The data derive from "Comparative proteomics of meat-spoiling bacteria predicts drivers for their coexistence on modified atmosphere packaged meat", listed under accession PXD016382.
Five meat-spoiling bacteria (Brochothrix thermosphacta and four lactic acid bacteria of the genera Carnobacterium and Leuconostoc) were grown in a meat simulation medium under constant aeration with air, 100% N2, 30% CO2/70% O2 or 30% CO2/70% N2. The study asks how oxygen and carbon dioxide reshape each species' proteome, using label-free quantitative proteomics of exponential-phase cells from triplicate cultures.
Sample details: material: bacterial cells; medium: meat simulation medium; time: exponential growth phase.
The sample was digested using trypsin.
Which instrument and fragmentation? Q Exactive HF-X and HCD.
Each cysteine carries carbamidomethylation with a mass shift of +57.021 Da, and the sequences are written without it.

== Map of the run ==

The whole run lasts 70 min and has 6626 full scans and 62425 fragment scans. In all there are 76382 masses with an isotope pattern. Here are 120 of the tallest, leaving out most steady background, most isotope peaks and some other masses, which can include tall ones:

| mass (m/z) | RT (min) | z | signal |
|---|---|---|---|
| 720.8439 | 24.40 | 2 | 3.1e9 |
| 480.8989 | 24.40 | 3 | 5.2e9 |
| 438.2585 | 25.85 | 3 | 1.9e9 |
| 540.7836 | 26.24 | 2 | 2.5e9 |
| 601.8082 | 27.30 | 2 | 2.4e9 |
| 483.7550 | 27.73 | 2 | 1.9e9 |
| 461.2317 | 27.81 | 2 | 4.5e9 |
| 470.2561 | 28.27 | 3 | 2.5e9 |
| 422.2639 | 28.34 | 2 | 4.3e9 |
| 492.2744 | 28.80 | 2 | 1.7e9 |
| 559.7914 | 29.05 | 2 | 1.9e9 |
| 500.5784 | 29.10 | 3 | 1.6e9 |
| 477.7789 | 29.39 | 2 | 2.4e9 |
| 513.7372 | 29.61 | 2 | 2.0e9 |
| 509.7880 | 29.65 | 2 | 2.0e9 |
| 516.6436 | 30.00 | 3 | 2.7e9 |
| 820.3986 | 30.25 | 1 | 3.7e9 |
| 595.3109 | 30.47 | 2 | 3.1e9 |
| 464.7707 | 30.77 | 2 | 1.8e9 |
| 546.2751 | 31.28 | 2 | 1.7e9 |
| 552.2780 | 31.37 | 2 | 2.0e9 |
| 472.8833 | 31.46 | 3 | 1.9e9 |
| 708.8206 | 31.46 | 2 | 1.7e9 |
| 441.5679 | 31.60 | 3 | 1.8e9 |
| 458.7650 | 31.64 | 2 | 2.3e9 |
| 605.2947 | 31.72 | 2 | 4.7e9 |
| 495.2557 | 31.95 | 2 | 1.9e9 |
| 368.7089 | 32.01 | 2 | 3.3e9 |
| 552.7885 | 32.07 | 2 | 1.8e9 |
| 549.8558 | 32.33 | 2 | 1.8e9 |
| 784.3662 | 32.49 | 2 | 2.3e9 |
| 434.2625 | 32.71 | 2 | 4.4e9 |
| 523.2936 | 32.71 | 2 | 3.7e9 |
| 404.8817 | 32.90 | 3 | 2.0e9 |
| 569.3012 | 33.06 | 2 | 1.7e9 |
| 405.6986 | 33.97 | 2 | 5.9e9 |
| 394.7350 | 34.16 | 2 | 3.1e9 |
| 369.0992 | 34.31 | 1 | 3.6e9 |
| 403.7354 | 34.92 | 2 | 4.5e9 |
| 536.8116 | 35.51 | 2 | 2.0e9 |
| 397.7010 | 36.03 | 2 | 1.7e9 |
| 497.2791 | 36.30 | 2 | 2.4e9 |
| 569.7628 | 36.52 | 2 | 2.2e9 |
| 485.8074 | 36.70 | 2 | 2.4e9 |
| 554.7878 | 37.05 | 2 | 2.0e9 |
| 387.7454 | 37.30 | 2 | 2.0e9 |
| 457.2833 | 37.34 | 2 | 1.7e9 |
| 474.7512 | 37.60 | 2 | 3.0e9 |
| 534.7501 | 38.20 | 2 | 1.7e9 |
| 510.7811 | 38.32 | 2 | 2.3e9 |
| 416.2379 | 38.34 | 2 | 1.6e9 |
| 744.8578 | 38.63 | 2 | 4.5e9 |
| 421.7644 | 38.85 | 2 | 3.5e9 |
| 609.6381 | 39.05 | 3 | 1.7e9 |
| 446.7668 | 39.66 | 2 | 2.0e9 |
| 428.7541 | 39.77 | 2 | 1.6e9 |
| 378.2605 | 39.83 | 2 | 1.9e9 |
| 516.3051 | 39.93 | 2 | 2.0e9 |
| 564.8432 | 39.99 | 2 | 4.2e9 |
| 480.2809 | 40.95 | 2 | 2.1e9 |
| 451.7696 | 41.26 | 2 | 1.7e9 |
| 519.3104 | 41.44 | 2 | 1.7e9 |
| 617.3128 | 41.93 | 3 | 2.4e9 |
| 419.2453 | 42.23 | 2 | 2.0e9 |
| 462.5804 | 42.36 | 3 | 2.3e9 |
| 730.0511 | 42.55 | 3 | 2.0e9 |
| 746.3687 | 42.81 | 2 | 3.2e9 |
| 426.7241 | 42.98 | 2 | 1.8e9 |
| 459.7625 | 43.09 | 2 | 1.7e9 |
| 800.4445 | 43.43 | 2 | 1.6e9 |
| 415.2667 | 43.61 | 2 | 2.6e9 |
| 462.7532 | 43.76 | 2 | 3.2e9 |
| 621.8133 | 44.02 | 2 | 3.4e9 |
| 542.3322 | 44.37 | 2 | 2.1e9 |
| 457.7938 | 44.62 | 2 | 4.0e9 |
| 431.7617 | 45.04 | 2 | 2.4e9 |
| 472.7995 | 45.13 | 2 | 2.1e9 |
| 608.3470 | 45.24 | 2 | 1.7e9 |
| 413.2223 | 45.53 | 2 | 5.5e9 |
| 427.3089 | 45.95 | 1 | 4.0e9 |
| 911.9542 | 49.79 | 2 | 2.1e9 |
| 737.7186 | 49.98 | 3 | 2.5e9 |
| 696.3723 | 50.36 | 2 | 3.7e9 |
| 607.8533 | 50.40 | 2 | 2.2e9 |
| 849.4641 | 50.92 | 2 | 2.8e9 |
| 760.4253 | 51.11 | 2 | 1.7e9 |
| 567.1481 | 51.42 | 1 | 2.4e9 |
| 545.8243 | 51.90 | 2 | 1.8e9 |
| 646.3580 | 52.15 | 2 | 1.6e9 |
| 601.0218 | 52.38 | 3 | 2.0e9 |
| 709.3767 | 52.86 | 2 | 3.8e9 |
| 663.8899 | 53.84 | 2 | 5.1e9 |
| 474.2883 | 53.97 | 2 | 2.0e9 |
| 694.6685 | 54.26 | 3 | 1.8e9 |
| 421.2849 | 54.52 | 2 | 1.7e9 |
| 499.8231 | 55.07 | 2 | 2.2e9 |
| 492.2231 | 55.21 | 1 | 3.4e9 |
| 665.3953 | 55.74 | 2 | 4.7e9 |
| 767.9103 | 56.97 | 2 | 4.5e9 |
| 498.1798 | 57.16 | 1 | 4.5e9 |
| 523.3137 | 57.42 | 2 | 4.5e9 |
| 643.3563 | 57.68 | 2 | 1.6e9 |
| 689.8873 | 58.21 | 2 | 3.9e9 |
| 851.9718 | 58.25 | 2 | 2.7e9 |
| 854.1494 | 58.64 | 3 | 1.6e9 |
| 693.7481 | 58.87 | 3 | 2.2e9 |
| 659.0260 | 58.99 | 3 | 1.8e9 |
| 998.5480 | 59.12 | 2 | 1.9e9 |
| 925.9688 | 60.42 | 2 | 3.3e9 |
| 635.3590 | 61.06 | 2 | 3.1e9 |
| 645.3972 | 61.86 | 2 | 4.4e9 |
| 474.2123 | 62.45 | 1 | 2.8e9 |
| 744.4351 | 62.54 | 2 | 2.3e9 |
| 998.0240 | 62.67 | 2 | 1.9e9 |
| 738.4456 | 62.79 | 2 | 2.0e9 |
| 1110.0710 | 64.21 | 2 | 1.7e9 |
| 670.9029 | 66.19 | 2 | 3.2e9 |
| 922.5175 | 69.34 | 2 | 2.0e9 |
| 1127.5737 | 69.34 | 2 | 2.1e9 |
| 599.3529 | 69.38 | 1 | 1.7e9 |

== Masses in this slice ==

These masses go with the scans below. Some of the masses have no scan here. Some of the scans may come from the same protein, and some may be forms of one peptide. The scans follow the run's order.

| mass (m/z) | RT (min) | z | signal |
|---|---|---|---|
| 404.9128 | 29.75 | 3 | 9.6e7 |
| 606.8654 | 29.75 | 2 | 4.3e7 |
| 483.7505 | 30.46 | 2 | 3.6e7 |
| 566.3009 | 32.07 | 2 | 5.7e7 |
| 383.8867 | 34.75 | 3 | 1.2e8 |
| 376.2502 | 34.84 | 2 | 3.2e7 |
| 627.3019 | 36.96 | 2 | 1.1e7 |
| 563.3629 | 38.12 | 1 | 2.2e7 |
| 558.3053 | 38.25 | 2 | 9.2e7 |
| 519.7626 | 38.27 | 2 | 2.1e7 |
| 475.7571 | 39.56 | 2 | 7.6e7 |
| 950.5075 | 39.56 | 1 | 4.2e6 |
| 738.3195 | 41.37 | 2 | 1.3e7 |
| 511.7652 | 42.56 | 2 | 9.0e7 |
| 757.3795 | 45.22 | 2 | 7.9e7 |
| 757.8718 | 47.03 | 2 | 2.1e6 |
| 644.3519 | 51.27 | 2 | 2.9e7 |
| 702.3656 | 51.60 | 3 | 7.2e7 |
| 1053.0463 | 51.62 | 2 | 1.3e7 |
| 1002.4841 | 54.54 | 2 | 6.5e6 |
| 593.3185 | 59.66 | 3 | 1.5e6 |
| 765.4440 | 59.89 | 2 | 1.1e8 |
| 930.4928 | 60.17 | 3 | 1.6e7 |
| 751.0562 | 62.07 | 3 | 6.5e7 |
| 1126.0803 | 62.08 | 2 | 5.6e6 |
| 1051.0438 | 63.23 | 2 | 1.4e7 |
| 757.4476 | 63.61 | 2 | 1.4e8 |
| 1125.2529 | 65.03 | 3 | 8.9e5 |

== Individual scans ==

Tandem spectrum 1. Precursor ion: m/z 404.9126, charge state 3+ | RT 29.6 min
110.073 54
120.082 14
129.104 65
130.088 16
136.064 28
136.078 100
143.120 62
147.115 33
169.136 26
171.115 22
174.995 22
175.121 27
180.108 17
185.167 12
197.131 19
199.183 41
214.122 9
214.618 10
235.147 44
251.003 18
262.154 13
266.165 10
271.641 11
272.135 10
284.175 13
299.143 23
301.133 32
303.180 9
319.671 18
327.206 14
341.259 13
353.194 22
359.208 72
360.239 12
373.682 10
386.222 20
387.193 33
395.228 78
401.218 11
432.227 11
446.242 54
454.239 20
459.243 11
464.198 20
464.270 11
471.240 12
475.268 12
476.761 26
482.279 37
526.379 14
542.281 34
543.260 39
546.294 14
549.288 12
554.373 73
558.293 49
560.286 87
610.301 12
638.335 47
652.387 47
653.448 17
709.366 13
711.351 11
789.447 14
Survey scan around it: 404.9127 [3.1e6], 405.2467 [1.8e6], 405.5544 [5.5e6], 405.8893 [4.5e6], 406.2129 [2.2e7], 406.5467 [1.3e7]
Best hit: KVIVGGVNSPSR (secure, 99%)
Fragment matches: 175.121 [y1]; 262.154 [y2]; 359.208 [y3]; 180.108 [y3^2+]; 446.242 [y4]; 560.286 [y5]; 341.259 [b3]; 554.373 [b6]; 653.448 [b7]; 214.618 [y4-18^2+]; 543.260 [y5-17]; 271.641 [y5-18^2+]; 272.135 [y5-17^2+]; 526.379 [a6]; 214.122 [int VGG]; 327.206 [int IVGG]

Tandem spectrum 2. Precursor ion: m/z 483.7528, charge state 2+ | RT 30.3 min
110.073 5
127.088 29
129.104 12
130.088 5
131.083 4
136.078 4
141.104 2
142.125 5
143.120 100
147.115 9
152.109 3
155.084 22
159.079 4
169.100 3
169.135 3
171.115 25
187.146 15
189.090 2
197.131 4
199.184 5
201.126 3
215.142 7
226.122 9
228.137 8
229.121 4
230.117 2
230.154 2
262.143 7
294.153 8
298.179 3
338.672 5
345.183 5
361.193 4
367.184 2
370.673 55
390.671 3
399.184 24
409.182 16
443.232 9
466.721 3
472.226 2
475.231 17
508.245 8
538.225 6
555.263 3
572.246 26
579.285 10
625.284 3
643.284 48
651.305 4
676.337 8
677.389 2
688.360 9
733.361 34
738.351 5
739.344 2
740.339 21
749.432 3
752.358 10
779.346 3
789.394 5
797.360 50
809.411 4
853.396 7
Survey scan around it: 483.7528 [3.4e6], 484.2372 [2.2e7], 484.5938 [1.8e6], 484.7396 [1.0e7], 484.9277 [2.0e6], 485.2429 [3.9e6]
Best hit: LTTLEDM[Oxidation]K (secure, 99%)
Fragment matches: 147.115 [y1]; 294.153 [y2]; 409.182 [y3]; 538.225 [y4]; 651.305 [y5]; 752.358 [y6]; 853.396 [y7]; 215.142 [b2]; 129.104 [y1-18]; 130.088 [y1-17]; 230.154 [y2-64]; 345.183 [y3-64]; 688.360 [y6-64]; 197.131 [b2-18]; 298.179 [b3-18]; 187.146 [a2]; 475.231 [prec-17^2+]
Apparently also in the isolation window: GIGPAYM[Oxidation]DK, 2+, precursor 484.24. Ions: 171.115 [b2]; 228.137 [b3]; 262.143 [y2]; 572.246 [y4]; 643.284 [y5]; 740.339 [y6]; 797.360 [y7]

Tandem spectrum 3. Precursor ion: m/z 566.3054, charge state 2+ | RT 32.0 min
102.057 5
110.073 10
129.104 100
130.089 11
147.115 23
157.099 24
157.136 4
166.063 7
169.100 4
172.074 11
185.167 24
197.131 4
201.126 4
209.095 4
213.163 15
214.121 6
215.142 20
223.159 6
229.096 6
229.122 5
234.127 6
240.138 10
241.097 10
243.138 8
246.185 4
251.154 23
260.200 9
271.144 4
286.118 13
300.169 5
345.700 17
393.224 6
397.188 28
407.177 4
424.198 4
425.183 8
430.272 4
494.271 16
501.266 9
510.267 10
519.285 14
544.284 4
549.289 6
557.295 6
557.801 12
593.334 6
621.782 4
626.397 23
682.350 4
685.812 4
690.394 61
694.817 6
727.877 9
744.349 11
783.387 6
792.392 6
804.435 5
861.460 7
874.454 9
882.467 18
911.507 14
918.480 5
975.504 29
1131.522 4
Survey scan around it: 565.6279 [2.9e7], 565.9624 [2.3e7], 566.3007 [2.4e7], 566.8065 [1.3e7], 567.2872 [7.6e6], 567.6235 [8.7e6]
Best hit: GVGGGNPVTM[Oxidation]VK (secure, 99%)
Fragment matches: 147.115 [y1]; 246.185 [y2]; 393.224 [y3]; 494.271 [y4]; 593.334 [y5]; 690.394 [y6]; 345.700 [y6^2+]; 804.435 [y7]; 861.460 [y8]; 918.480 [y9]; 975.504 [y10]; 157.099 [b2]; 214.121 [b3]; 271.144 [b4]; 130.089 [y1-17]; 430.272 [y4-64]; 626.397 [y6-64]; 911.507 [y10-64]; 424.198 [b6-18]; 425.183 [b6-17]; 129.104 [a2]; 557.295 [prec-18^2+]; 172.074 [int GN]; 197.131 [int PV]; 201.126 [int VT]; 229.096 [int GGN]; 286.118 [int GGGN]; 544.284 [int PVTM[Oxidation]V]

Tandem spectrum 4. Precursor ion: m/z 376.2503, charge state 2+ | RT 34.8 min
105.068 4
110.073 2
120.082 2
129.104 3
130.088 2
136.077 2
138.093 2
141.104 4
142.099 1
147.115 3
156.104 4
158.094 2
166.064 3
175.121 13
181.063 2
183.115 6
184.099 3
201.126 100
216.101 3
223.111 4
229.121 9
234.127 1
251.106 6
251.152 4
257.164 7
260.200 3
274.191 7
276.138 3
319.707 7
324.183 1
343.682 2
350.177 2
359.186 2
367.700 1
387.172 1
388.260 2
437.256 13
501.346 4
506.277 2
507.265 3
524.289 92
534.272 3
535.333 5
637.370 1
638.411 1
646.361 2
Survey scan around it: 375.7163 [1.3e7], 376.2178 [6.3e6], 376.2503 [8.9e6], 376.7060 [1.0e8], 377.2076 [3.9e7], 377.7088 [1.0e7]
Best hit: IHLLGAK (probable, 95%)
Fragment matches: 147.115 [y1]; 388.260 [y4]; 501.346 [y5]; 638.411 [y6]; 319.707 [y6^2+]; 251.152 [b2]; 129.104 [y1-18]; 130.088 [y1-17]; 201.126 [y2-17]; 257.164 [y3-18]; 110.073 [immonium H]

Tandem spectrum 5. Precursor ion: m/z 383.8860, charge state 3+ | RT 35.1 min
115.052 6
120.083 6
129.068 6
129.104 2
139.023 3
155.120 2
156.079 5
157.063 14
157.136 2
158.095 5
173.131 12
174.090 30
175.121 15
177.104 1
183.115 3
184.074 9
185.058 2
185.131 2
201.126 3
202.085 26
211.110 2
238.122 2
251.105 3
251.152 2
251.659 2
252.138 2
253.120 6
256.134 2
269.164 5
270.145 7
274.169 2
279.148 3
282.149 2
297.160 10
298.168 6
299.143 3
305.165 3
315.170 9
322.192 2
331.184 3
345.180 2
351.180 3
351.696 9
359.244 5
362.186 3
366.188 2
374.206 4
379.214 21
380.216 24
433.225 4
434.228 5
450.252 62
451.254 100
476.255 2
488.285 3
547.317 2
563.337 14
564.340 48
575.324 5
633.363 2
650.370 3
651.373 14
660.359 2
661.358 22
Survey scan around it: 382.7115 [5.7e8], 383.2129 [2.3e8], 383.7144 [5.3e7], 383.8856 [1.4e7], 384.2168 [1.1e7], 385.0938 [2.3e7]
Best hit: AKEFVSEAIR (probable, 90%)
Fragment matches: 175.121 [y1]; 359.244 [y3]; 488.285 [y4]; 476.255 [b4]; 575.324 [b5]; 158.095 [y1-17]; 183.115 [b2-17]; 120.083 [immonium F]

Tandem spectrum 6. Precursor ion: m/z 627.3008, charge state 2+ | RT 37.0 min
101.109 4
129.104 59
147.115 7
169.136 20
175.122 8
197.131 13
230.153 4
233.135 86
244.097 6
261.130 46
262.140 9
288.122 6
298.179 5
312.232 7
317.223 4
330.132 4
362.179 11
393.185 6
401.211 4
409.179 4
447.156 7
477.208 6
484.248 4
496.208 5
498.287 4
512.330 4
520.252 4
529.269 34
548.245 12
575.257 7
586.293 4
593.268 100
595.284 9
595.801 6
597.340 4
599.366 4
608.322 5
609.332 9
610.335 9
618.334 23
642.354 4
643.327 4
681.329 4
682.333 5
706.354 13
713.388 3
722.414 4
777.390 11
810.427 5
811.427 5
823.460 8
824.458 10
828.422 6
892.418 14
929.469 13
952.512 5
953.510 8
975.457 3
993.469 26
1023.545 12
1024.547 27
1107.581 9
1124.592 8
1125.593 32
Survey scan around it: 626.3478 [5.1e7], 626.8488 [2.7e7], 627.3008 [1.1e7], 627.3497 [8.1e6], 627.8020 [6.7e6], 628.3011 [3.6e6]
Best hit: M[Oxidation]LTDAIPSM[Oxidation]DK (secure, 99%)
Fragment matches: 147.115 [y1]; 262.140 [y2]; 409.179 [y3]; 496.208 [y4]; 593.268 [y5]; 706.354 [y6]; 777.390 [y7]; 892.418 [y8]; 993.469 [y9]; 261.130 [b2]; 362.179 [b3]; 477.208 [b4]; 548.245 [b5]; 129.104 [y1-18]; 529.269 [y5-64]; 575.257 [y5-18]; 642.354 [y6-64]; 713.388 [y7-64]; 828.422 [y8-64]; 929.469 [y9-64]; 975.457 [y9-18]; 197.131 [b2-64]; 298.179 [b3-64]; 484.248 [b5-64]; 643.327 [b6-18]; 233.135 [a2]; 520.252 [a5]; 288.122 [int TDA]; 101.109 [immonium K]

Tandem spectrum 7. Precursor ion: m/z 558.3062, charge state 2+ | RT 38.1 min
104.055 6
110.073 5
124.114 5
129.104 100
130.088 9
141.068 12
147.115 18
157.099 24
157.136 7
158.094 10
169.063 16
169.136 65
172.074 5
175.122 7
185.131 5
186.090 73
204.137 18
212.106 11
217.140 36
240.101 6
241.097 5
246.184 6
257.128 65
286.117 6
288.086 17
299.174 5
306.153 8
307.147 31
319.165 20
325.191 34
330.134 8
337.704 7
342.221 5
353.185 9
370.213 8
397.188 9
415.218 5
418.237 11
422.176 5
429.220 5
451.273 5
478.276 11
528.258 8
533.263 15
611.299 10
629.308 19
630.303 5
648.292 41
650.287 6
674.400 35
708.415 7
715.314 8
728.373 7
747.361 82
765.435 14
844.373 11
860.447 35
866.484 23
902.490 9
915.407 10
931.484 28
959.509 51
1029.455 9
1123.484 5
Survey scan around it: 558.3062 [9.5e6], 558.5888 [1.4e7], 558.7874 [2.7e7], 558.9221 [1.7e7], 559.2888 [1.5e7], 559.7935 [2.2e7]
Relative to scan 3, the neutral mass is about 16.00 Da lighter. Recurring here: scan 3's b2, y1 and y2. Moved by the same mass, divided by the ion's charge: scan 3's y4 to 478.276, y6 to 674.400, y6^2+ to 337.704, y9 to 902.490, y10 to 959.509.
Best hit: GVGGGNPVTMVK (secure, 99%)
Fragment matches: 147.115 [y1]; 246.184 [y2]; 478.276 [y4]; 674.400 [y6]; 337.704 [y6^2+]; 902.490 [y9]; 959.509 [y10]; 157.099 [b2]; 130.088 [y1-17]; 129.104 [a2]; 172.074 [int GGG]; 286.117 [int GGGN]; 429.220 [int PVTM]; 104.055 [immonium M]

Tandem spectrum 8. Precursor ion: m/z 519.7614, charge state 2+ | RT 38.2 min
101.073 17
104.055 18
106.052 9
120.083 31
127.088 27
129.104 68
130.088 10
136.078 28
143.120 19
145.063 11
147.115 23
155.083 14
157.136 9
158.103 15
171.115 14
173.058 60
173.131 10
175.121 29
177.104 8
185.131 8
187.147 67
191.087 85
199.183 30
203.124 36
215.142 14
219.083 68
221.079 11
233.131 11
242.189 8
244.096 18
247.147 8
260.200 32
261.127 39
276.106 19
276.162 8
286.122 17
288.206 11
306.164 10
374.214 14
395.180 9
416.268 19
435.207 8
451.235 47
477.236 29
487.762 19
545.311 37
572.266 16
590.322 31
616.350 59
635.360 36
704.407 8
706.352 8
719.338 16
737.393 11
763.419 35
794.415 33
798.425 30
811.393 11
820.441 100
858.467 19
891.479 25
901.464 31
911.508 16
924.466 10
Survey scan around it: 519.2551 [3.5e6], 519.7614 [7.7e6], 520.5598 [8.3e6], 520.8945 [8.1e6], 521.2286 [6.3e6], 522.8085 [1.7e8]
Best hit: M[Oxidation]AGFAEQLR (secure, 99%)
Fragment matches: 175.121 [y1]; 288.206 [y2]; 416.268 [y3]; 545.311 [y4]; 616.350 [y5]; 763.419 [y6]; 820.441 [y7]; 891.479 [y8]; 219.083 [b2]; 276.106 [b3]; 155.083 [b2-64]; 191.087 [a2]; 487.762 [prec-64^2+]; 101.073 [immonium Q]; 104.055 [immonium M]; 120.083 [immonium F]

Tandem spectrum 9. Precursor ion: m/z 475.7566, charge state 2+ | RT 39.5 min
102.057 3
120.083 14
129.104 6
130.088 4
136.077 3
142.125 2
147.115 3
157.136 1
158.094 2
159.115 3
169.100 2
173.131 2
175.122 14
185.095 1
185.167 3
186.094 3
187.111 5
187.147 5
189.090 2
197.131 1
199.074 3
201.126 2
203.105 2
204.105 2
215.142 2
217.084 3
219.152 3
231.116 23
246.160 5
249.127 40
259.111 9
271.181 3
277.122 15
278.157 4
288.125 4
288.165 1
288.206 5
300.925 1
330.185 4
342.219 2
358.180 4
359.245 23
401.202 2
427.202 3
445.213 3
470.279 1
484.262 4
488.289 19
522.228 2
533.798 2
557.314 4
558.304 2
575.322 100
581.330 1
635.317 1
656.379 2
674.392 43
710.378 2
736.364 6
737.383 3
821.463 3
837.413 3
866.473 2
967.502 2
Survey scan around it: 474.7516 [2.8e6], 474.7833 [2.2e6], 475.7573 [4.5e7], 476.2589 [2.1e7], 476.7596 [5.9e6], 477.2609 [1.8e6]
Compared with scan 5, the neutral mass is about 199.14 Da lighter. Recurring here: scan 5's y1, y3 and y4. Shifted by that mass: that scan's b4 to 277.122 (b2 here).
Best hit: EFVSEAIR (secure, 99%)
Fragment matches: 175.122 [y1]; 288.206 [y2]; 359.245 [y3]; 488.289 [y4]; 575.322 [y5]; 288.165 [y5^2+]; 674.392 [y6]; 821.463 [y7]; 277.122 [b2]; 158.094 [y1-17]; 271.181 [y2-17]; 342.219 [y3-17]; 470.279 [y4-18]; 557.314 [y5-18]; 656.379 [y6-18]; 259.111 [b2-18]; 358.180 [b3-18]; 445.213 [b4-18]; 102.057 [a1]; 249.127 [a2]; 159.115 [int VS-28]; 169.100 [int VS-18]; 187.111 [int VS]; 189.090 [int SE-28]; 199.074 [int SE-18]; 217.084 [int SE]; 288.125 [int SEA]; 120.083 [immonium F]

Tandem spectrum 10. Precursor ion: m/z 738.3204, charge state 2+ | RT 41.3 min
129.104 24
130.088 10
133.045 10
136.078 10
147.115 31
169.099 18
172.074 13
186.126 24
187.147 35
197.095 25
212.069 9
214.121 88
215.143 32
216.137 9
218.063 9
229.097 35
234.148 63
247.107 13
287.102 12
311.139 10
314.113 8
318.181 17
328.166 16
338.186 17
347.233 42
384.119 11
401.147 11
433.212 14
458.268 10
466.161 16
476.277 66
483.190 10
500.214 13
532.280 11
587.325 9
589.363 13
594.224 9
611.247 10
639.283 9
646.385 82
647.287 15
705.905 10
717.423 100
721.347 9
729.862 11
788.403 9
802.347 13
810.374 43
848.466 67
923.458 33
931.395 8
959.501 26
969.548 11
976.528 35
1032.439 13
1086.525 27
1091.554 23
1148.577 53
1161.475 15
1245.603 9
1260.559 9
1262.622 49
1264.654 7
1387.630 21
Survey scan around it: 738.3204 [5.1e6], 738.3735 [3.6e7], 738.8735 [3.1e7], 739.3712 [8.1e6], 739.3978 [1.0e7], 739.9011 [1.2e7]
Best hit: GDGCYLYDVDGNK (probable, 90%)
Fragment matches: 147.115 [y1]; 318.181 [y3]; 433.212 [y4]; 532.280 [y5]; 810.374 [y7]; 923.458 [y8]; 1086.525 [y9]; 129.104 [y1-18]; 130.088 [y1-17]; 212.069 [b3-18]; 133.045 [immonium C(cam)]; 136.078 [immonium Y]
Apparently also in the isolation window: VNNGDQMAGIELSK, 2+, precursor 738.37. Ions: 214.121 [b2]; 234.148 [y2]; 328.166 [b3]; 347.233 [y3]; 476.277 [y4]; 500.214 [b5]; 589.363 [y5]; 646.385 [y6]; 717.423 [y7]; 848.466 [y8]; 976.528 [y9]; 1091.554 [y10]; 1148.577 [y11]; 1262.622 [y12]

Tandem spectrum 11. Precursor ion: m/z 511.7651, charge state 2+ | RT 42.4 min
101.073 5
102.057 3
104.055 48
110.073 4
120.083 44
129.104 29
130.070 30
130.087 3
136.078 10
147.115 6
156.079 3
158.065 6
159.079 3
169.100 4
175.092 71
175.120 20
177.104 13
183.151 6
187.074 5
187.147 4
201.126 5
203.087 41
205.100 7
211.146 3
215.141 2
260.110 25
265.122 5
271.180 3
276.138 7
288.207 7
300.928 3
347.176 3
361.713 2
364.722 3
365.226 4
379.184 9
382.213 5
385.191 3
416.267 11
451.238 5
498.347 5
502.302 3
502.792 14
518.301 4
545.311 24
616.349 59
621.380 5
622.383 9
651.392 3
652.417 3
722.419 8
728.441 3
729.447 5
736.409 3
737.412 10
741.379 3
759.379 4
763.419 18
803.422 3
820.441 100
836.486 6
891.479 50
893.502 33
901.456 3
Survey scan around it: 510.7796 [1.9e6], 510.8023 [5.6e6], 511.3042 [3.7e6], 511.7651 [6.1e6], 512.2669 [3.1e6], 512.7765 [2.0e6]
Compared with scan 8, this peptide measures about 15.99 Da lighter. Recurring here: that scan's y1, y2, y3, y4, y5, y6, y7 and y8. Shifted by that mass: scan 8's b2 to 203.087, b3 to 260.110.
Best hit: MAGFAEQLR (secure, 99%)
Fragment matches: 175.120 [y1]; 288.207 [y2]; 416.267 [y3]; 545.311 [y4]; 616.349 [y5]; 763.419 [y6]; 382.213 [y6^2+]; 820.441 [y7]; 891.479 [y8]; 203.087 [b2]; 260.110 [b3]; 271.180 [y2-17]; 803.422 [y7-17]; 175.092 [a2]; 177.104 [int GF-28]; 205.100 [int GF]; 276.138 [int AGF]; 347.176 [int AGFA]; 101.073 [immonium Q]; 102.057 [immonium E]; 104.055 [immonium M]; 120.083 [immonium F]

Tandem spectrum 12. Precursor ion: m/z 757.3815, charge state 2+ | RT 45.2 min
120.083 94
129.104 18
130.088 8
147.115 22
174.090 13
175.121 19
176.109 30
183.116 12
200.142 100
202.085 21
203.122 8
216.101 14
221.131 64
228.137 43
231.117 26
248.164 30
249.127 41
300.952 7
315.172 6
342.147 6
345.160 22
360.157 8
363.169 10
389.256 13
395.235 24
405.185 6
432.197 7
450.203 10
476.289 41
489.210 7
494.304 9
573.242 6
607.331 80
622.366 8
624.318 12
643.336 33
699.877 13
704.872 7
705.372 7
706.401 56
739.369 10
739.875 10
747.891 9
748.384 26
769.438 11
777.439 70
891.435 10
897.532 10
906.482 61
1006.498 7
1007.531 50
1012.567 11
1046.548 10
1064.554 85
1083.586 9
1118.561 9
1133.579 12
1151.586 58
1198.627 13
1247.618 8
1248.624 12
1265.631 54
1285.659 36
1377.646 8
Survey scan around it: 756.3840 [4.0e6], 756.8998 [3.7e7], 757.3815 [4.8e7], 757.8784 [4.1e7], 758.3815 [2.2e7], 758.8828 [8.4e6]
Best hit: FTNSGTEAVMSTIR (secure, 99%)
Fragment matches: 175.121 [y1]; 389.256 [y3]; 476.289 [y4]; 607.331 [y5]; 706.401 [y6]; 777.439 [y7]; 906.482 [y8]; 1007.531 [y9]; 1064.554 [y10]; 1151.586 [y11]; 1265.631 [y12]; 249.127 [b2]; 363.169 [b3]; 450.203 [b4]; 1046.548 [y10-18]; 1133.579 [y11-18]; 1247.618 [y12-18]; 624.318 [y12-18^2+]; 231.117 [b2-18]; 345.160 [b3-18]; 432.197 [b4-18]; 221.131 [a2]; 174.090 [int NS-28]; 202.085 [int NS]; 216.101 [int TN]; 360.157 [int TNSG]; 120.083 [immonium F]; 1248.624 [y12-18 13C]
Apparently also in the isolation window: NLSDADKFQVFTK, 2+, precursor 756.90. Ions: 147.115 [y1]; 228.137 [b2]; 248.164 [y2]; 315.172 [b3]; 395.235 [y3]; 494.304 [y4]; 622.366 [y5]; 769.438 [y6]; 891.435 [b8]; 897.532 [y7]; 1118.561 [b10]; 1198.627 [y10]; 1285.659 [y11]

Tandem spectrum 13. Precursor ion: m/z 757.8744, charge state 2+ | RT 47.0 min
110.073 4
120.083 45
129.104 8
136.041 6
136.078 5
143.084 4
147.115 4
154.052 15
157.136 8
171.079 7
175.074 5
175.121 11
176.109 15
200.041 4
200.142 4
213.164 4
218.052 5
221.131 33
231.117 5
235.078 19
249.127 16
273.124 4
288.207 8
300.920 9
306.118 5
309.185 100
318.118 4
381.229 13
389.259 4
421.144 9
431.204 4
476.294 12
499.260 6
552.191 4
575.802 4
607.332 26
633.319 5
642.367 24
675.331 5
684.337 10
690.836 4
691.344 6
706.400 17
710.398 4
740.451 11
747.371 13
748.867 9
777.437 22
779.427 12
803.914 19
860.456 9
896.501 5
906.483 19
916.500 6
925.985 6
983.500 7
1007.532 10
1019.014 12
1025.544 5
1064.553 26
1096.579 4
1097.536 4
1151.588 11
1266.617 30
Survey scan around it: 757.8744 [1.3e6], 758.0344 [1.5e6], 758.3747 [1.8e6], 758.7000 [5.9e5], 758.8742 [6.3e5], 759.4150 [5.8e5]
Compared with scan 12, this peptide measures about 0.99 Da heavier. The peaks in common include scan 12's y4, y5, y6, y7, y8, y9, y10 and y11. Moved by the same mass: scan 12's y12 to 1266.617.
Best hit: FTN[Deamidated]SGTEAVMSTIR (secure, 99%)
Fragment matches: 175.121 [y1]; 288.207 [y2]; 389.259 [y3]; 476.294 [y4]; 607.332 [y5]; 706.400 [y6]; 777.437 [y7]; 906.483 [y8]; 1007.532 [y9]; 1064.553 [y10]; 1151.588 [y11]; 1266.617 [y12]; 684.337 [y13^2+]; 249.127 [b2]; 675.331 [y13-18^2+]; 231.117 [b2-18]; 221.131 [a2]; 748.867 [prec-18^2+]; 431.204 [int EAVM]; 120.083 [immonium F]

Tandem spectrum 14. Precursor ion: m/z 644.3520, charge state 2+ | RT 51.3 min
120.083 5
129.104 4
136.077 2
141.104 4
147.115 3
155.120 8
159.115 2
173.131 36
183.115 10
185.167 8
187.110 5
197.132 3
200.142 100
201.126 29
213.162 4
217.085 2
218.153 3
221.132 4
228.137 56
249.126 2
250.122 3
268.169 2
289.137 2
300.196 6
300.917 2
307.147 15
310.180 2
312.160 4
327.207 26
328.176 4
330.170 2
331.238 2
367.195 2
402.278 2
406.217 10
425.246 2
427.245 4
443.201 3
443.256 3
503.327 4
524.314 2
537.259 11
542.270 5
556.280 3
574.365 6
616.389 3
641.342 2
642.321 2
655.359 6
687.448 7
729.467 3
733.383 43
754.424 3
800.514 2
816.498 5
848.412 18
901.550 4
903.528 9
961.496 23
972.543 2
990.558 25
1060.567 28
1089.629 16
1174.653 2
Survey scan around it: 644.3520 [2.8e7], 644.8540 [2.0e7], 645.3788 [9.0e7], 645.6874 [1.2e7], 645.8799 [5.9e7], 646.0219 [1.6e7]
Best hit: NIVIDPVMVCK (secure, 99%)
Fragment matches: 147.115 [y1]; 307.147 [y2]; 406.217 [y3]; 537.259 [y4]; 733.383 [y6]; 367.195 [y6^2+]; 848.412 [y7]; 961.496 [y8]; 1060.567 [y9]; 228.137 [b2]; 327.207 [b3]; 129.104 [y1-18]; 289.137 [y2-18]; 310.180 [b3-17]; 200.142 [a2]; 185.167 [int IV-28]; 197.132 [int PV]; 213.162 [int IV]; 312.160 [int DPV]; 328.176 [int PVM]; 425.246 [int VIDP]; 427.245 [int PVMV]; 443.201 [int DPVM]
Apparently also in the isolation window: IGSETALSQIIR, 2+, precursor 644.38. Ions: 616.389 [y5]; 729.467 [y6]; 800.514 [y7]; 1174.653 [y11]

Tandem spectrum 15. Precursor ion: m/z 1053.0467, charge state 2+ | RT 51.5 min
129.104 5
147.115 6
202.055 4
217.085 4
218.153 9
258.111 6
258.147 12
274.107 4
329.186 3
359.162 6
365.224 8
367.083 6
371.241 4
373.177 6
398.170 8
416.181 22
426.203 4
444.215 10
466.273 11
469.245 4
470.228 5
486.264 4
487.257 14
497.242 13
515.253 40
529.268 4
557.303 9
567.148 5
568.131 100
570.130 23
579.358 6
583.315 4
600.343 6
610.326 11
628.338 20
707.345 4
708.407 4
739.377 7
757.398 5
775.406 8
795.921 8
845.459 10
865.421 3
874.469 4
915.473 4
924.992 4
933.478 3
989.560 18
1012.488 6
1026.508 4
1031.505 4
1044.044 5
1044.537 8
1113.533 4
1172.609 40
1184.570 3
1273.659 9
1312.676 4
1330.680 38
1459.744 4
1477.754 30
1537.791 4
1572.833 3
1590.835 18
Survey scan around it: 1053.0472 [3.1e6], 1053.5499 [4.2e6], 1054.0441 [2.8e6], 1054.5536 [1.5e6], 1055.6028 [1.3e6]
Best hit: AADTGVLFGTPTEHEITFAK (secure, 99%)
Fragment matches: 147.115 [y1]; 218.153 [y2]; 365.224 [y3]; 466.273 [y4]; 579.358 [y5]; 708.407 [y6]; 845.459 [y7]; 1172.609 [y10]; 1273.659 [y11]; 1330.680 [y12]; 1477.754 [y13]; 739.377 [y13^2+]; 1590.835 [y14]; 795.921 [y14^2+]; 258.111 [b3]; 359.162 [b4]; 416.181 [b5]; 515.253 [b6]; 628.338 [b7]; 775.406 [b8]; 933.478 [b10]; 129.104 [y1-18]; 1312.676 [y12-18]; 1459.744 [y13-18]; 1572.833 [y14-18]; 398.170 [b5-18]; 497.242 [b6-18]; 610.326 [b7-18]; 757.398 [b8-18]; 915.473 [b10-18]; 487.257 [a6]; 600.343 [a7]; 1044.044 [prec-18^2+]; 1044.537 [prec-17^2+]; 217.085 [int DT]; 258.147 [int TGV]; 274.107 [int DTG]; 373.177 [int DTGV]; 707.345 [int PTEHEI]

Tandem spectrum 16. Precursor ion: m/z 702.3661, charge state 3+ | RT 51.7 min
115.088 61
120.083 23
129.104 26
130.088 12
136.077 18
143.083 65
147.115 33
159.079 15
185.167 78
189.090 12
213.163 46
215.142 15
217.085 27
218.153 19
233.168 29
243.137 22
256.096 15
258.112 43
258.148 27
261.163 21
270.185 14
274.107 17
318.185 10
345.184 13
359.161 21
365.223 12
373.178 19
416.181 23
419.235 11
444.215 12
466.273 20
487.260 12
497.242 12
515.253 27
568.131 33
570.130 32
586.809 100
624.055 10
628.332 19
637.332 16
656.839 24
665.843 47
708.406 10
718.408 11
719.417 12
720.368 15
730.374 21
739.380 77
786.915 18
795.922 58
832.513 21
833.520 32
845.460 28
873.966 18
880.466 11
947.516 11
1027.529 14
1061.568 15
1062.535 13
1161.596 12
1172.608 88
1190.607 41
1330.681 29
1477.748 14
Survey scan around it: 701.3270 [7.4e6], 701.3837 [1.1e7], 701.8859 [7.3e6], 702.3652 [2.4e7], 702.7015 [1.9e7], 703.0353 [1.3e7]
The same neutral mass as scan 15, in a different charge state and at about the same time. Shared peaks include that scan's y4, y6, y7, y10, y12, y13, y13^2+ and y14^2+.
Best hit: AADTGVLFGTPTEHEITFAK (secure, 99%)
Fragment matches: 147.115 [y1]; 218.153 [y2]; 365.223 [y3]; 466.273 [y4]; 708.406 [y6]; 845.460 [y7]; 1172.608 [y10]; 586.809 [y10^2+]; 637.332 [y11^2+]; 1330.681 [y12]; 665.843 [y12^2+]; 1477.748 [y13]; 739.380 [y13^2+]; 795.922 [y14^2+]; 873.966 [y16^2+]; 143.083 [b2]; 258.112 [b3]; 359.161 [b4]; 416.181 [b5]; 515.253 [b6]; 129.104 [y1-18]; 130.088 [y1-17]; 656.839 [y12-18^2+]; 730.374 [y13-18^2+]; 786.915 [y14-18^2+]; 497.242 [b6-18]; 115.088 [a2]; 487.260 [a6]; 159.079 [int TG]; 185.167 [int VL-28]; 189.090 [int DT-28]; 213.163 [int VL]; 215.142 [int IT]; 217.085 [int DT]; 233.168 [int LF-28]; 243.137 [int EI]; 256.096 [int DTG-18]; 258.148 [int TGV]; 261.163 [int LF]; 270.185 [int GVL]; 274.107 [int DTG]; 318.185 [int LFG]; 373.178 [int DTGV]; 419.235 [int LFGT]; 120.083 [immonium F]

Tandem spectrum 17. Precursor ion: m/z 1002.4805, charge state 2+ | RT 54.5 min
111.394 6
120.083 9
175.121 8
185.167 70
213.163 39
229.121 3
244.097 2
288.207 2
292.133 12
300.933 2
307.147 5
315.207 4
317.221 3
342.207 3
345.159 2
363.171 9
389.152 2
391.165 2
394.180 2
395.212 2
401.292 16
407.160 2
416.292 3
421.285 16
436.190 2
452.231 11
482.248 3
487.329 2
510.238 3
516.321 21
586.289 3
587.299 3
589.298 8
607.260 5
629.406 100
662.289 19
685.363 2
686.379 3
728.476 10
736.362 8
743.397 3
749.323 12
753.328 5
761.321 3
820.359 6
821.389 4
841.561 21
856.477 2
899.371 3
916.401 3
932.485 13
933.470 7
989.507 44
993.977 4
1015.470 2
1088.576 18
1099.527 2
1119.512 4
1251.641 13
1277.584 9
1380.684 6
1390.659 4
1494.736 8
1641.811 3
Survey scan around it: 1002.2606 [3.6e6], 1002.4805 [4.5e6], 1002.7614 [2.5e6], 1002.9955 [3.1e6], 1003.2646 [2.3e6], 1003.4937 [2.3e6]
Best hit: SGFAFNEYVGPVFHGGYR (probable, 90%)
Fragment matches: 175.121 [y1]; 395.212 [y3]; 452.231 [y4]; 589.298 [y5]; 736.362 [y6]; 932.485 [y8]; 989.507 [y9]; 1088.576 [y10]; 1251.641 [y11]; 1380.684 [y12]; 1494.736 [y13]; 1641.811 [y14]; 292.133 [b3]; 363.171 [b4]; 510.238 [b5]; 753.328 [b7]; 916.401 [b8]; 1015.470 [b9]; 345.159 [b4-18]; 607.260 [b6-17]; 899.371 [b8-17]; 482.248 [a5]; 993.977 [prec-17^2+]; 389.152 [int NEY-18]; 391.165 [int FNE]; 407.160 [int NEY]; 120.083 [immonium F]

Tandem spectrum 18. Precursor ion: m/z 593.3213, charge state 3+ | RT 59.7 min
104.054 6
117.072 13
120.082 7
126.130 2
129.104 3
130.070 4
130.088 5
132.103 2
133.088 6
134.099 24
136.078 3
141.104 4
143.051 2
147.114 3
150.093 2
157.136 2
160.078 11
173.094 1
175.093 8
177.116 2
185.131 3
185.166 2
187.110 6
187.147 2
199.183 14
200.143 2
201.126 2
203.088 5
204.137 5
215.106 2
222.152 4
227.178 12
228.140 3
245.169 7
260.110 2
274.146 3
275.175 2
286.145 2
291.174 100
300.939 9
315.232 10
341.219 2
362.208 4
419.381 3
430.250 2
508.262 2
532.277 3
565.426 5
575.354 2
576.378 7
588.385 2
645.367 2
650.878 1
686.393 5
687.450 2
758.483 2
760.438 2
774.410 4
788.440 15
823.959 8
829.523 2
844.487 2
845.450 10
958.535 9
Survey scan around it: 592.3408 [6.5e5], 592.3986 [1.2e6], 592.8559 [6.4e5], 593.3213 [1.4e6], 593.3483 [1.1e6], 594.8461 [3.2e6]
Best hit: MAGFAEQLRDALLSAGK (secure, 99%)
Fragment matches: 147.114 [y1]; 204.137 [y2]; 275.175 [y3]; 362.208 [y4]; 588.385 [y6]; 650.878 [y12^2+]; 686.393 [y13^2+]; 788.440 [y15^2+]; 823.959 [y16^2+]; 203.088 [b2]; 260.110 [b3]; 129.104 [y1-18]; 130.088 [y1-17]; 187.110 [y2-17]; 173.094 [y4-17^2+]; 175.093 [a2]; 104.054 [immonium M]; 120.082 [immonium F]

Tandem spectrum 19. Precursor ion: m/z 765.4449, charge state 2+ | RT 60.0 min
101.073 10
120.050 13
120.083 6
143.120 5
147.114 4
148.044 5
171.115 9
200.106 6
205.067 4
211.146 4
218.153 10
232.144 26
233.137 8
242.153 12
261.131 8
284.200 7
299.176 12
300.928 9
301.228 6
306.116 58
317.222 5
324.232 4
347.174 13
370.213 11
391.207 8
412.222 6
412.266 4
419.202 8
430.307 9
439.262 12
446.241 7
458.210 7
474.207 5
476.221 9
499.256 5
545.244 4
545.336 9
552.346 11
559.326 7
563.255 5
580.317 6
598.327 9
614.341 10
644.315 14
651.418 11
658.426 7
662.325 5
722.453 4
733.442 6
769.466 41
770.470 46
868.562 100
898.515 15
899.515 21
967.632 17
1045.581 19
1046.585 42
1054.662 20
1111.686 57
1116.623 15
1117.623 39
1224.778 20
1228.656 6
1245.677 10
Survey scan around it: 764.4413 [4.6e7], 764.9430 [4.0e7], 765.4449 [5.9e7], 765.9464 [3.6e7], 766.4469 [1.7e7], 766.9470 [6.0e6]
Best hit: TGM[Oxidation]LGSVPIIDLVAK (secure, 99%)
Fragment matches: 147.114 [y1]; 218.153 [y2]; 317.222 [y3]; 430.307 [y4]; 545.336 [y5]; 658.426 [y6]; 868.562 [y8]; 967.632 [y9]; 1054.662 [y10]; 1111.686 [y11]; 1224.778 [y12]; 306.116 [b3]; 419.202 [b4]; 476.221 [b5]; 563.255 [b6]; 662.325 [b7]; 412.222 [b5-64]; 458.210 [b5-18]; 499.256 [b6-64]; 545.244 [b6-18]; 598.327 [b7-64]; 644.315 [b7-18]; 391.207 [a4]; 733.442 [prec-64^2+]; 143.120 [int LG-28]; 171.115 [int LG]; 205.067 [int GM[Oxidation]]; 211.146 [int PI]; 261.131 [int M[Oxidation]L]; 284.200 [int LVA]; 324.232 [int PII]; 439.262 [int PIID]; 552.346 [int PIIDL]; 651.418 [int PIIDLV]

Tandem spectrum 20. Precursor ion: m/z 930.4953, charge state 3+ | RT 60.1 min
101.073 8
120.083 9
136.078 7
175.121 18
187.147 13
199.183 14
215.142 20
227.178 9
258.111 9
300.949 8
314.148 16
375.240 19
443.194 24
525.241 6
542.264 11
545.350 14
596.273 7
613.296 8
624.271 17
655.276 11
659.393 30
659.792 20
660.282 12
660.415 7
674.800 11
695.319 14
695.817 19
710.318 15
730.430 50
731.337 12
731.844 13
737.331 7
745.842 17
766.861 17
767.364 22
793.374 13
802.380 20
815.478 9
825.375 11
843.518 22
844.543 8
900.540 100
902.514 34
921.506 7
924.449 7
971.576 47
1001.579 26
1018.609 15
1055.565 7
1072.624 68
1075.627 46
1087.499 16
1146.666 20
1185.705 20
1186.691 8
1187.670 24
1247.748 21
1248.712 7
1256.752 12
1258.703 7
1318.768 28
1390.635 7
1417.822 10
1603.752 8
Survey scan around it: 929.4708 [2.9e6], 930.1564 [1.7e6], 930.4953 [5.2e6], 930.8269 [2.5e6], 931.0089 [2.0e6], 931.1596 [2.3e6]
Best hit: ITPAYNHGAGCTFAAAITAGLANGLTVR isolated at M+1 (secure, 99%)
Fragment matches: 175.121 [y1]; 375.240 [y3]; 545.350 [y5]; 659.393 [y6]; 730.430 [y7]; 843.518 [y8]; 900.540 [y9]; 971.576 [y10]; 1072.624 [y11]; 1185.705 [y12]; 1256.752 [y13]; 215.142 [b2]; 1390.635 [b13]; 695.817 [b13^2+]; 731.337 [b14^2+]; 766.861 [b15^2+]; 1603.752 [b16]; 802.380 [b16^2+]; 793.374 [b16-18^2+]; 187.147 [a2]; 120.083 [immonium F]; 136.078 [immonium Y]; 731.844 [b14^2+ 13C]; 767.364 [b15^2+ 13C]

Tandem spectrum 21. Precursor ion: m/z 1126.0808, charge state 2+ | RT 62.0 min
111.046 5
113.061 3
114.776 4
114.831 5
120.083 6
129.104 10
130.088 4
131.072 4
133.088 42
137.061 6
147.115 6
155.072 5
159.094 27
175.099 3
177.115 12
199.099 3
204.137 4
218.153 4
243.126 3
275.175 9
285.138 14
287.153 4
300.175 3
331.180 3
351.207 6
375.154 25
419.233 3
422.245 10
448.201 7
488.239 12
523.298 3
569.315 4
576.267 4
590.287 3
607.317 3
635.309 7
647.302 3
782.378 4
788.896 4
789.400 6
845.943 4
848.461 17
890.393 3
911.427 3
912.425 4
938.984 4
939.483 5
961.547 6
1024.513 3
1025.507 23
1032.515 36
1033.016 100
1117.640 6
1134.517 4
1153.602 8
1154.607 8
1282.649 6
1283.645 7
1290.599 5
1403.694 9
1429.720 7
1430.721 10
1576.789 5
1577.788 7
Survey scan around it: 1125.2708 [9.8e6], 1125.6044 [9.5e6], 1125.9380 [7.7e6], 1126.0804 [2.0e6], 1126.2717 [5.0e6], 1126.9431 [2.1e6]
Best hit: FHYGAAQDMLGVIPDLTAFGK (secure, 99%)
Fragment matches: 147.115 [y1]; 204.137 [y2]; 351.207 [y3]; 422.245 [y4]; 523.298 [y5]; 848.461 [y8]; 961.547 [y9]; 1117.640 [y11]; 285.138 [b2]; 448.201 [b3]; 576.267 [b5]; 647.302 [b6]; 890.393 [b8]; 1134.517 [b10]; 1290.599 [b12]; 1403.694 [b13]; 1024.513 [b19^2+]; 129.104 [y1-18]; 130.088 [y1-17]; 120.083 [immonium F]

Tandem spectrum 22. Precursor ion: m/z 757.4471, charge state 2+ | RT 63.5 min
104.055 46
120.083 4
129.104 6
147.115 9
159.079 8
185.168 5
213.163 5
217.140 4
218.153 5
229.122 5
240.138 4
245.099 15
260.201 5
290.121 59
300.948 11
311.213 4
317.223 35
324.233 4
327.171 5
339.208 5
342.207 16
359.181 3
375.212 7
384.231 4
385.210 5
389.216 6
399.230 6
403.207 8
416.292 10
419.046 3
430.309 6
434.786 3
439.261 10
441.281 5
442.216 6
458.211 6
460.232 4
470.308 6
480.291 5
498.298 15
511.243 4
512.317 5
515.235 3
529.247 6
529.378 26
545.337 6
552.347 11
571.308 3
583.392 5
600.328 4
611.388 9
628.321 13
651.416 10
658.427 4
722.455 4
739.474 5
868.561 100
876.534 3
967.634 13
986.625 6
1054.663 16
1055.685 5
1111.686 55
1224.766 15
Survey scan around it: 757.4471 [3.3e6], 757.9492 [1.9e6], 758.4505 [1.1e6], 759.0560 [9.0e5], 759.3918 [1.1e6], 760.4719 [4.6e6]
Relative to scan 19, this peptide measures about 16.00 Da lighter. The peaks in common include scan 19's y4, y5, y6, y8, y9, y10, y11 and y12. Moved by the same mass: that scan's b3 to 290.121, b4 to 403.207, b5 to 460.232.
Best hit: TGMLGSVPIIDLVAK (secure, 99%)
Fragment matches: 147.115 [y1]; 218.153 [y2]; 317.223 [y3]; 430.309 [y4]; 545.337 [y5]; 658.427 [y6]; 868.561 [y8]; 434.786 [y8^2+]; 967.634 [y9]; 1054.663 [y10]; 1111.686 [y11]; 1224.766 [y12]; 159.079 [b2]; 290.121 [b3]; 403.207 [b4]; 460.232 [b5]; 129.104 [y1-18]; 442.216 [b5-18]; 529.247 [b6-18]; 628.321 [b7-18]; 375.212 [a4]; 185.168 [int LV-28]; 213.163 [int LV]; 229.122 [int ID]; 324.233 [int PII]; 342.207 [int IID]; 359.181 [int GMLG]; 399.230 [int DLVA]; 439.261 [int PIID]; 441.281 [int IDLV]; 552.347 [int PIIDL]; 651.416 [int PIIDLV]; 104.055 [immonium M]

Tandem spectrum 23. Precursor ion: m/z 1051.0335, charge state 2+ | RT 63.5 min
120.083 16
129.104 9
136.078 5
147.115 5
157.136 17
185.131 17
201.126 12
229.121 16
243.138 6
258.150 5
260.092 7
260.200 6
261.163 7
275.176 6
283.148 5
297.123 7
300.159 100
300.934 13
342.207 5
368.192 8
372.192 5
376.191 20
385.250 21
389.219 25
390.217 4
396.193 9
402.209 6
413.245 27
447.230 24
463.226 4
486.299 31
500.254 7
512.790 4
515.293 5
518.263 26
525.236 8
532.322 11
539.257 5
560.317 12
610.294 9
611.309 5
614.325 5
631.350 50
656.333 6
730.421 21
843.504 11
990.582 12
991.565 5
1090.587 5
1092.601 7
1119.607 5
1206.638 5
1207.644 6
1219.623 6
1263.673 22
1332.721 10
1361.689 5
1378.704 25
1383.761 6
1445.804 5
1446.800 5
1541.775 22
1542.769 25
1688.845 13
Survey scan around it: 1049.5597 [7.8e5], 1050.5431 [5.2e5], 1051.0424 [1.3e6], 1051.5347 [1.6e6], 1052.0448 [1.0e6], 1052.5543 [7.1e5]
Best hit: AIDLFYDGSEFLVLENQK (probable, 90%)
Fragment matches: 147.115 [y1]; 275.176 [y2]; 389.219 [y3]; 518.263 [y4]; 631.350 [y5]; 730.421 [y6]; 843.504 [y7]; 990.582 [y8]; 1119.607 [y9]; 1263.673 [y11]; 1378.704 [y12]; 1541.775 [y13]; 1688.845 [y14]; 185.131 [b2]; 300.159 [b3]; 413.245 [b4]; 560.317 [b5]; 129.104 [y1-18]; 258.150 [y2-17]; 372.192 [y3-17]; 500.254 [y4-18]; 614.325 [y5-17]; 1361.689 [y12-17]; 157.136 [a2]; 385.250 [a4]; 532.322 [a5]; 201.126 [int ID-28]; 229.121 [int ID]; 243.138 [int LE]; 260.092 [int DGS]; 261.163 [int LF]; 342.207 [int IDL]; 376.191 [int DLF]; 539.257 [int DLFY]; 120.083 [immonium F]; 136.078 [immonium Y]; 1542.769 [y13 13C]

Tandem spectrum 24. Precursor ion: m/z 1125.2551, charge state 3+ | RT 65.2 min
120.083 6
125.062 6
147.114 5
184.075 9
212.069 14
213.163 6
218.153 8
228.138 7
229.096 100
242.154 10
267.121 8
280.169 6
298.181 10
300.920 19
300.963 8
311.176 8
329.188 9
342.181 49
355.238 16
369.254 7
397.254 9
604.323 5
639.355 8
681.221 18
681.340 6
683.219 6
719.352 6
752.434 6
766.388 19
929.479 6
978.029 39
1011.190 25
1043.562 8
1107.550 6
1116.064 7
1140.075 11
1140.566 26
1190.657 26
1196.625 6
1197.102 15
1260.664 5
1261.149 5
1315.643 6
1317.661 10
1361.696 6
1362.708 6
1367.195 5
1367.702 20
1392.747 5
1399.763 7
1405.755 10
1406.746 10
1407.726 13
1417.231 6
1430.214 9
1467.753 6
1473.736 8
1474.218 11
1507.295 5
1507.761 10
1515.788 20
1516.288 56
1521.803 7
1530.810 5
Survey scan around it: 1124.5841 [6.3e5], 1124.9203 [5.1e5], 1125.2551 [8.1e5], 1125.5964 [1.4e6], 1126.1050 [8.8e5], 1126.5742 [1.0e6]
Best hit: NNIPTVVNQIGGSLTVYFSERPIFN[Deamidated]YDDAK isolated at M+1 (favoured, 65%); alternatively NNIPTVVNQIGGSLTVYFSERPIFNYDDAK isolated at M+2 (outside chance, 20%); alternatively something unlisted (outside chance, 15%)
Deamidation and a 13C precursor both add about 1 Da.
Fragment matches (first sequence): 147.114 [y1]; 218.153 [y2]; 1140.566 [y20^2+]; 1197.102 [y21^2+]; 1367.702 [y24^2+]; 1417.231 [y25^2+]; 1467.753 [y26^2+]; 1516.288 [y27^2+]; 1011.190 [y27^3+]; 229.096 [b2]; 342.181 [b3]; 639.355 [b6]; 719.352 [y12-18^2+]; 1507.761 [y27-17^2+]; 212.069 [b2-17]; 228.138 [int IGG]; 280.169 [int PTV-18]; 298.181 [int PTV]; 120.083 [immonium F]

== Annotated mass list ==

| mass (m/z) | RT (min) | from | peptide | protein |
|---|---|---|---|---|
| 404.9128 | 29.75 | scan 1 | KVIVGGVNSPSR | hemL |
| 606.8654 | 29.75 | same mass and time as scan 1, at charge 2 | KVIVGGVNSPSR | hemL |
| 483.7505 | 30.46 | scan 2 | LTTLEDM[Oxidation]K | pdxK |
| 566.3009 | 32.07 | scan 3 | GVGGGNPVTM[Oxidation]VK | hemL |
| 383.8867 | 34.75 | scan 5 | AKEFVSEAIR | pdxK |
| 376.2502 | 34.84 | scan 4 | IHLLGAK | pdxK |
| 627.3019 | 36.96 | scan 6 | M[Oxidation]LTDAIPSM[Oxidation]DK | hemL |
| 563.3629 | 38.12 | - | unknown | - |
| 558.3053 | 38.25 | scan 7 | GVGGGNPVTMVK | hemL |
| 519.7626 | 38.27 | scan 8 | M[Oxidation]AGFAEQLR | hemL |
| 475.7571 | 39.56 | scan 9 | EFVSEAIR | pdxK |
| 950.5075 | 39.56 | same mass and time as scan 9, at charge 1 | EFVSEAIR | pdxK |
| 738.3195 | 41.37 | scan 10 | GDGCYLYDVDGNK | hemL |
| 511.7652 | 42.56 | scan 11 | MAGFAEQLR | hemL |
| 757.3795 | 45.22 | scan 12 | FTNSGTEAVMSTIR | hemL |
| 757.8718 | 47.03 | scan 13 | FTN[Deamidated]SGTEAVMSTIR | hemL |
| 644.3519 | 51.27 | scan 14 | NIVIDPVMVCK | pdxK |
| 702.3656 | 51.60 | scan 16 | AADTGVLFGTPTEHEITFAK | hemL |
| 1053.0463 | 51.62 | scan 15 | AADTGVLFGTPTEHEITFAK | hemL |
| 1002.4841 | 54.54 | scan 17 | SGFAFNEYVGPVFHGGYR | pdxK |
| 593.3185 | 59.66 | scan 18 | MAGFAEQLRDALLSAGK | hemL |
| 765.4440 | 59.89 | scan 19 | TGM[Oxidation]LGSVPIIDLVAK | pdxK |
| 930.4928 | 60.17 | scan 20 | ITPAYNHGAGCTFAAAITAGLANGLTVR isolated at M+1 | pdxK |
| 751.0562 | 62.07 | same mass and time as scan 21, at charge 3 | FHYGAAQDMLGVIPDLTAFGK | hemL |
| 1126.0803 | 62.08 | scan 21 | FHYGAAQDMLGVIPDLTAFGK | hemL |
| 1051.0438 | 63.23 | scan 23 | AIDLFYDGSEFLVLENQK | pdxK |
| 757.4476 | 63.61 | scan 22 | TGMLGSVPIIDLVAK | pdxK |
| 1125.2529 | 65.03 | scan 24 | NNIPTVVNQIGGSLTVYFSERPIFN[Deamidated]YDDAK isolated at M+1 (uncertain) | hemL |

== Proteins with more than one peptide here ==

- Scans 1, 3, 6, 7, 8, 10, 11, 12, 13, 15, 16, 18, 21 and 24: 10 peptides of Glutamate-1-semialdehyde 2,1-aminomutase (hemL, A0AAW9JTK6). These scans cover residues 16-27, 31-55, 82-112, 115-128, 249-269, 328-344 and 346-375 of its 430 residues.
- Scans 2, 4, 5, 9, 14, 17, 19, 20, 22 and 23: 9 peptides of pyridoxal kinase (pdxK, A0AAW9K2D8). These scans cover residues 81-95, 104-114, 155-162, 168-174, 189-234 and 240-267 of its 274 residues.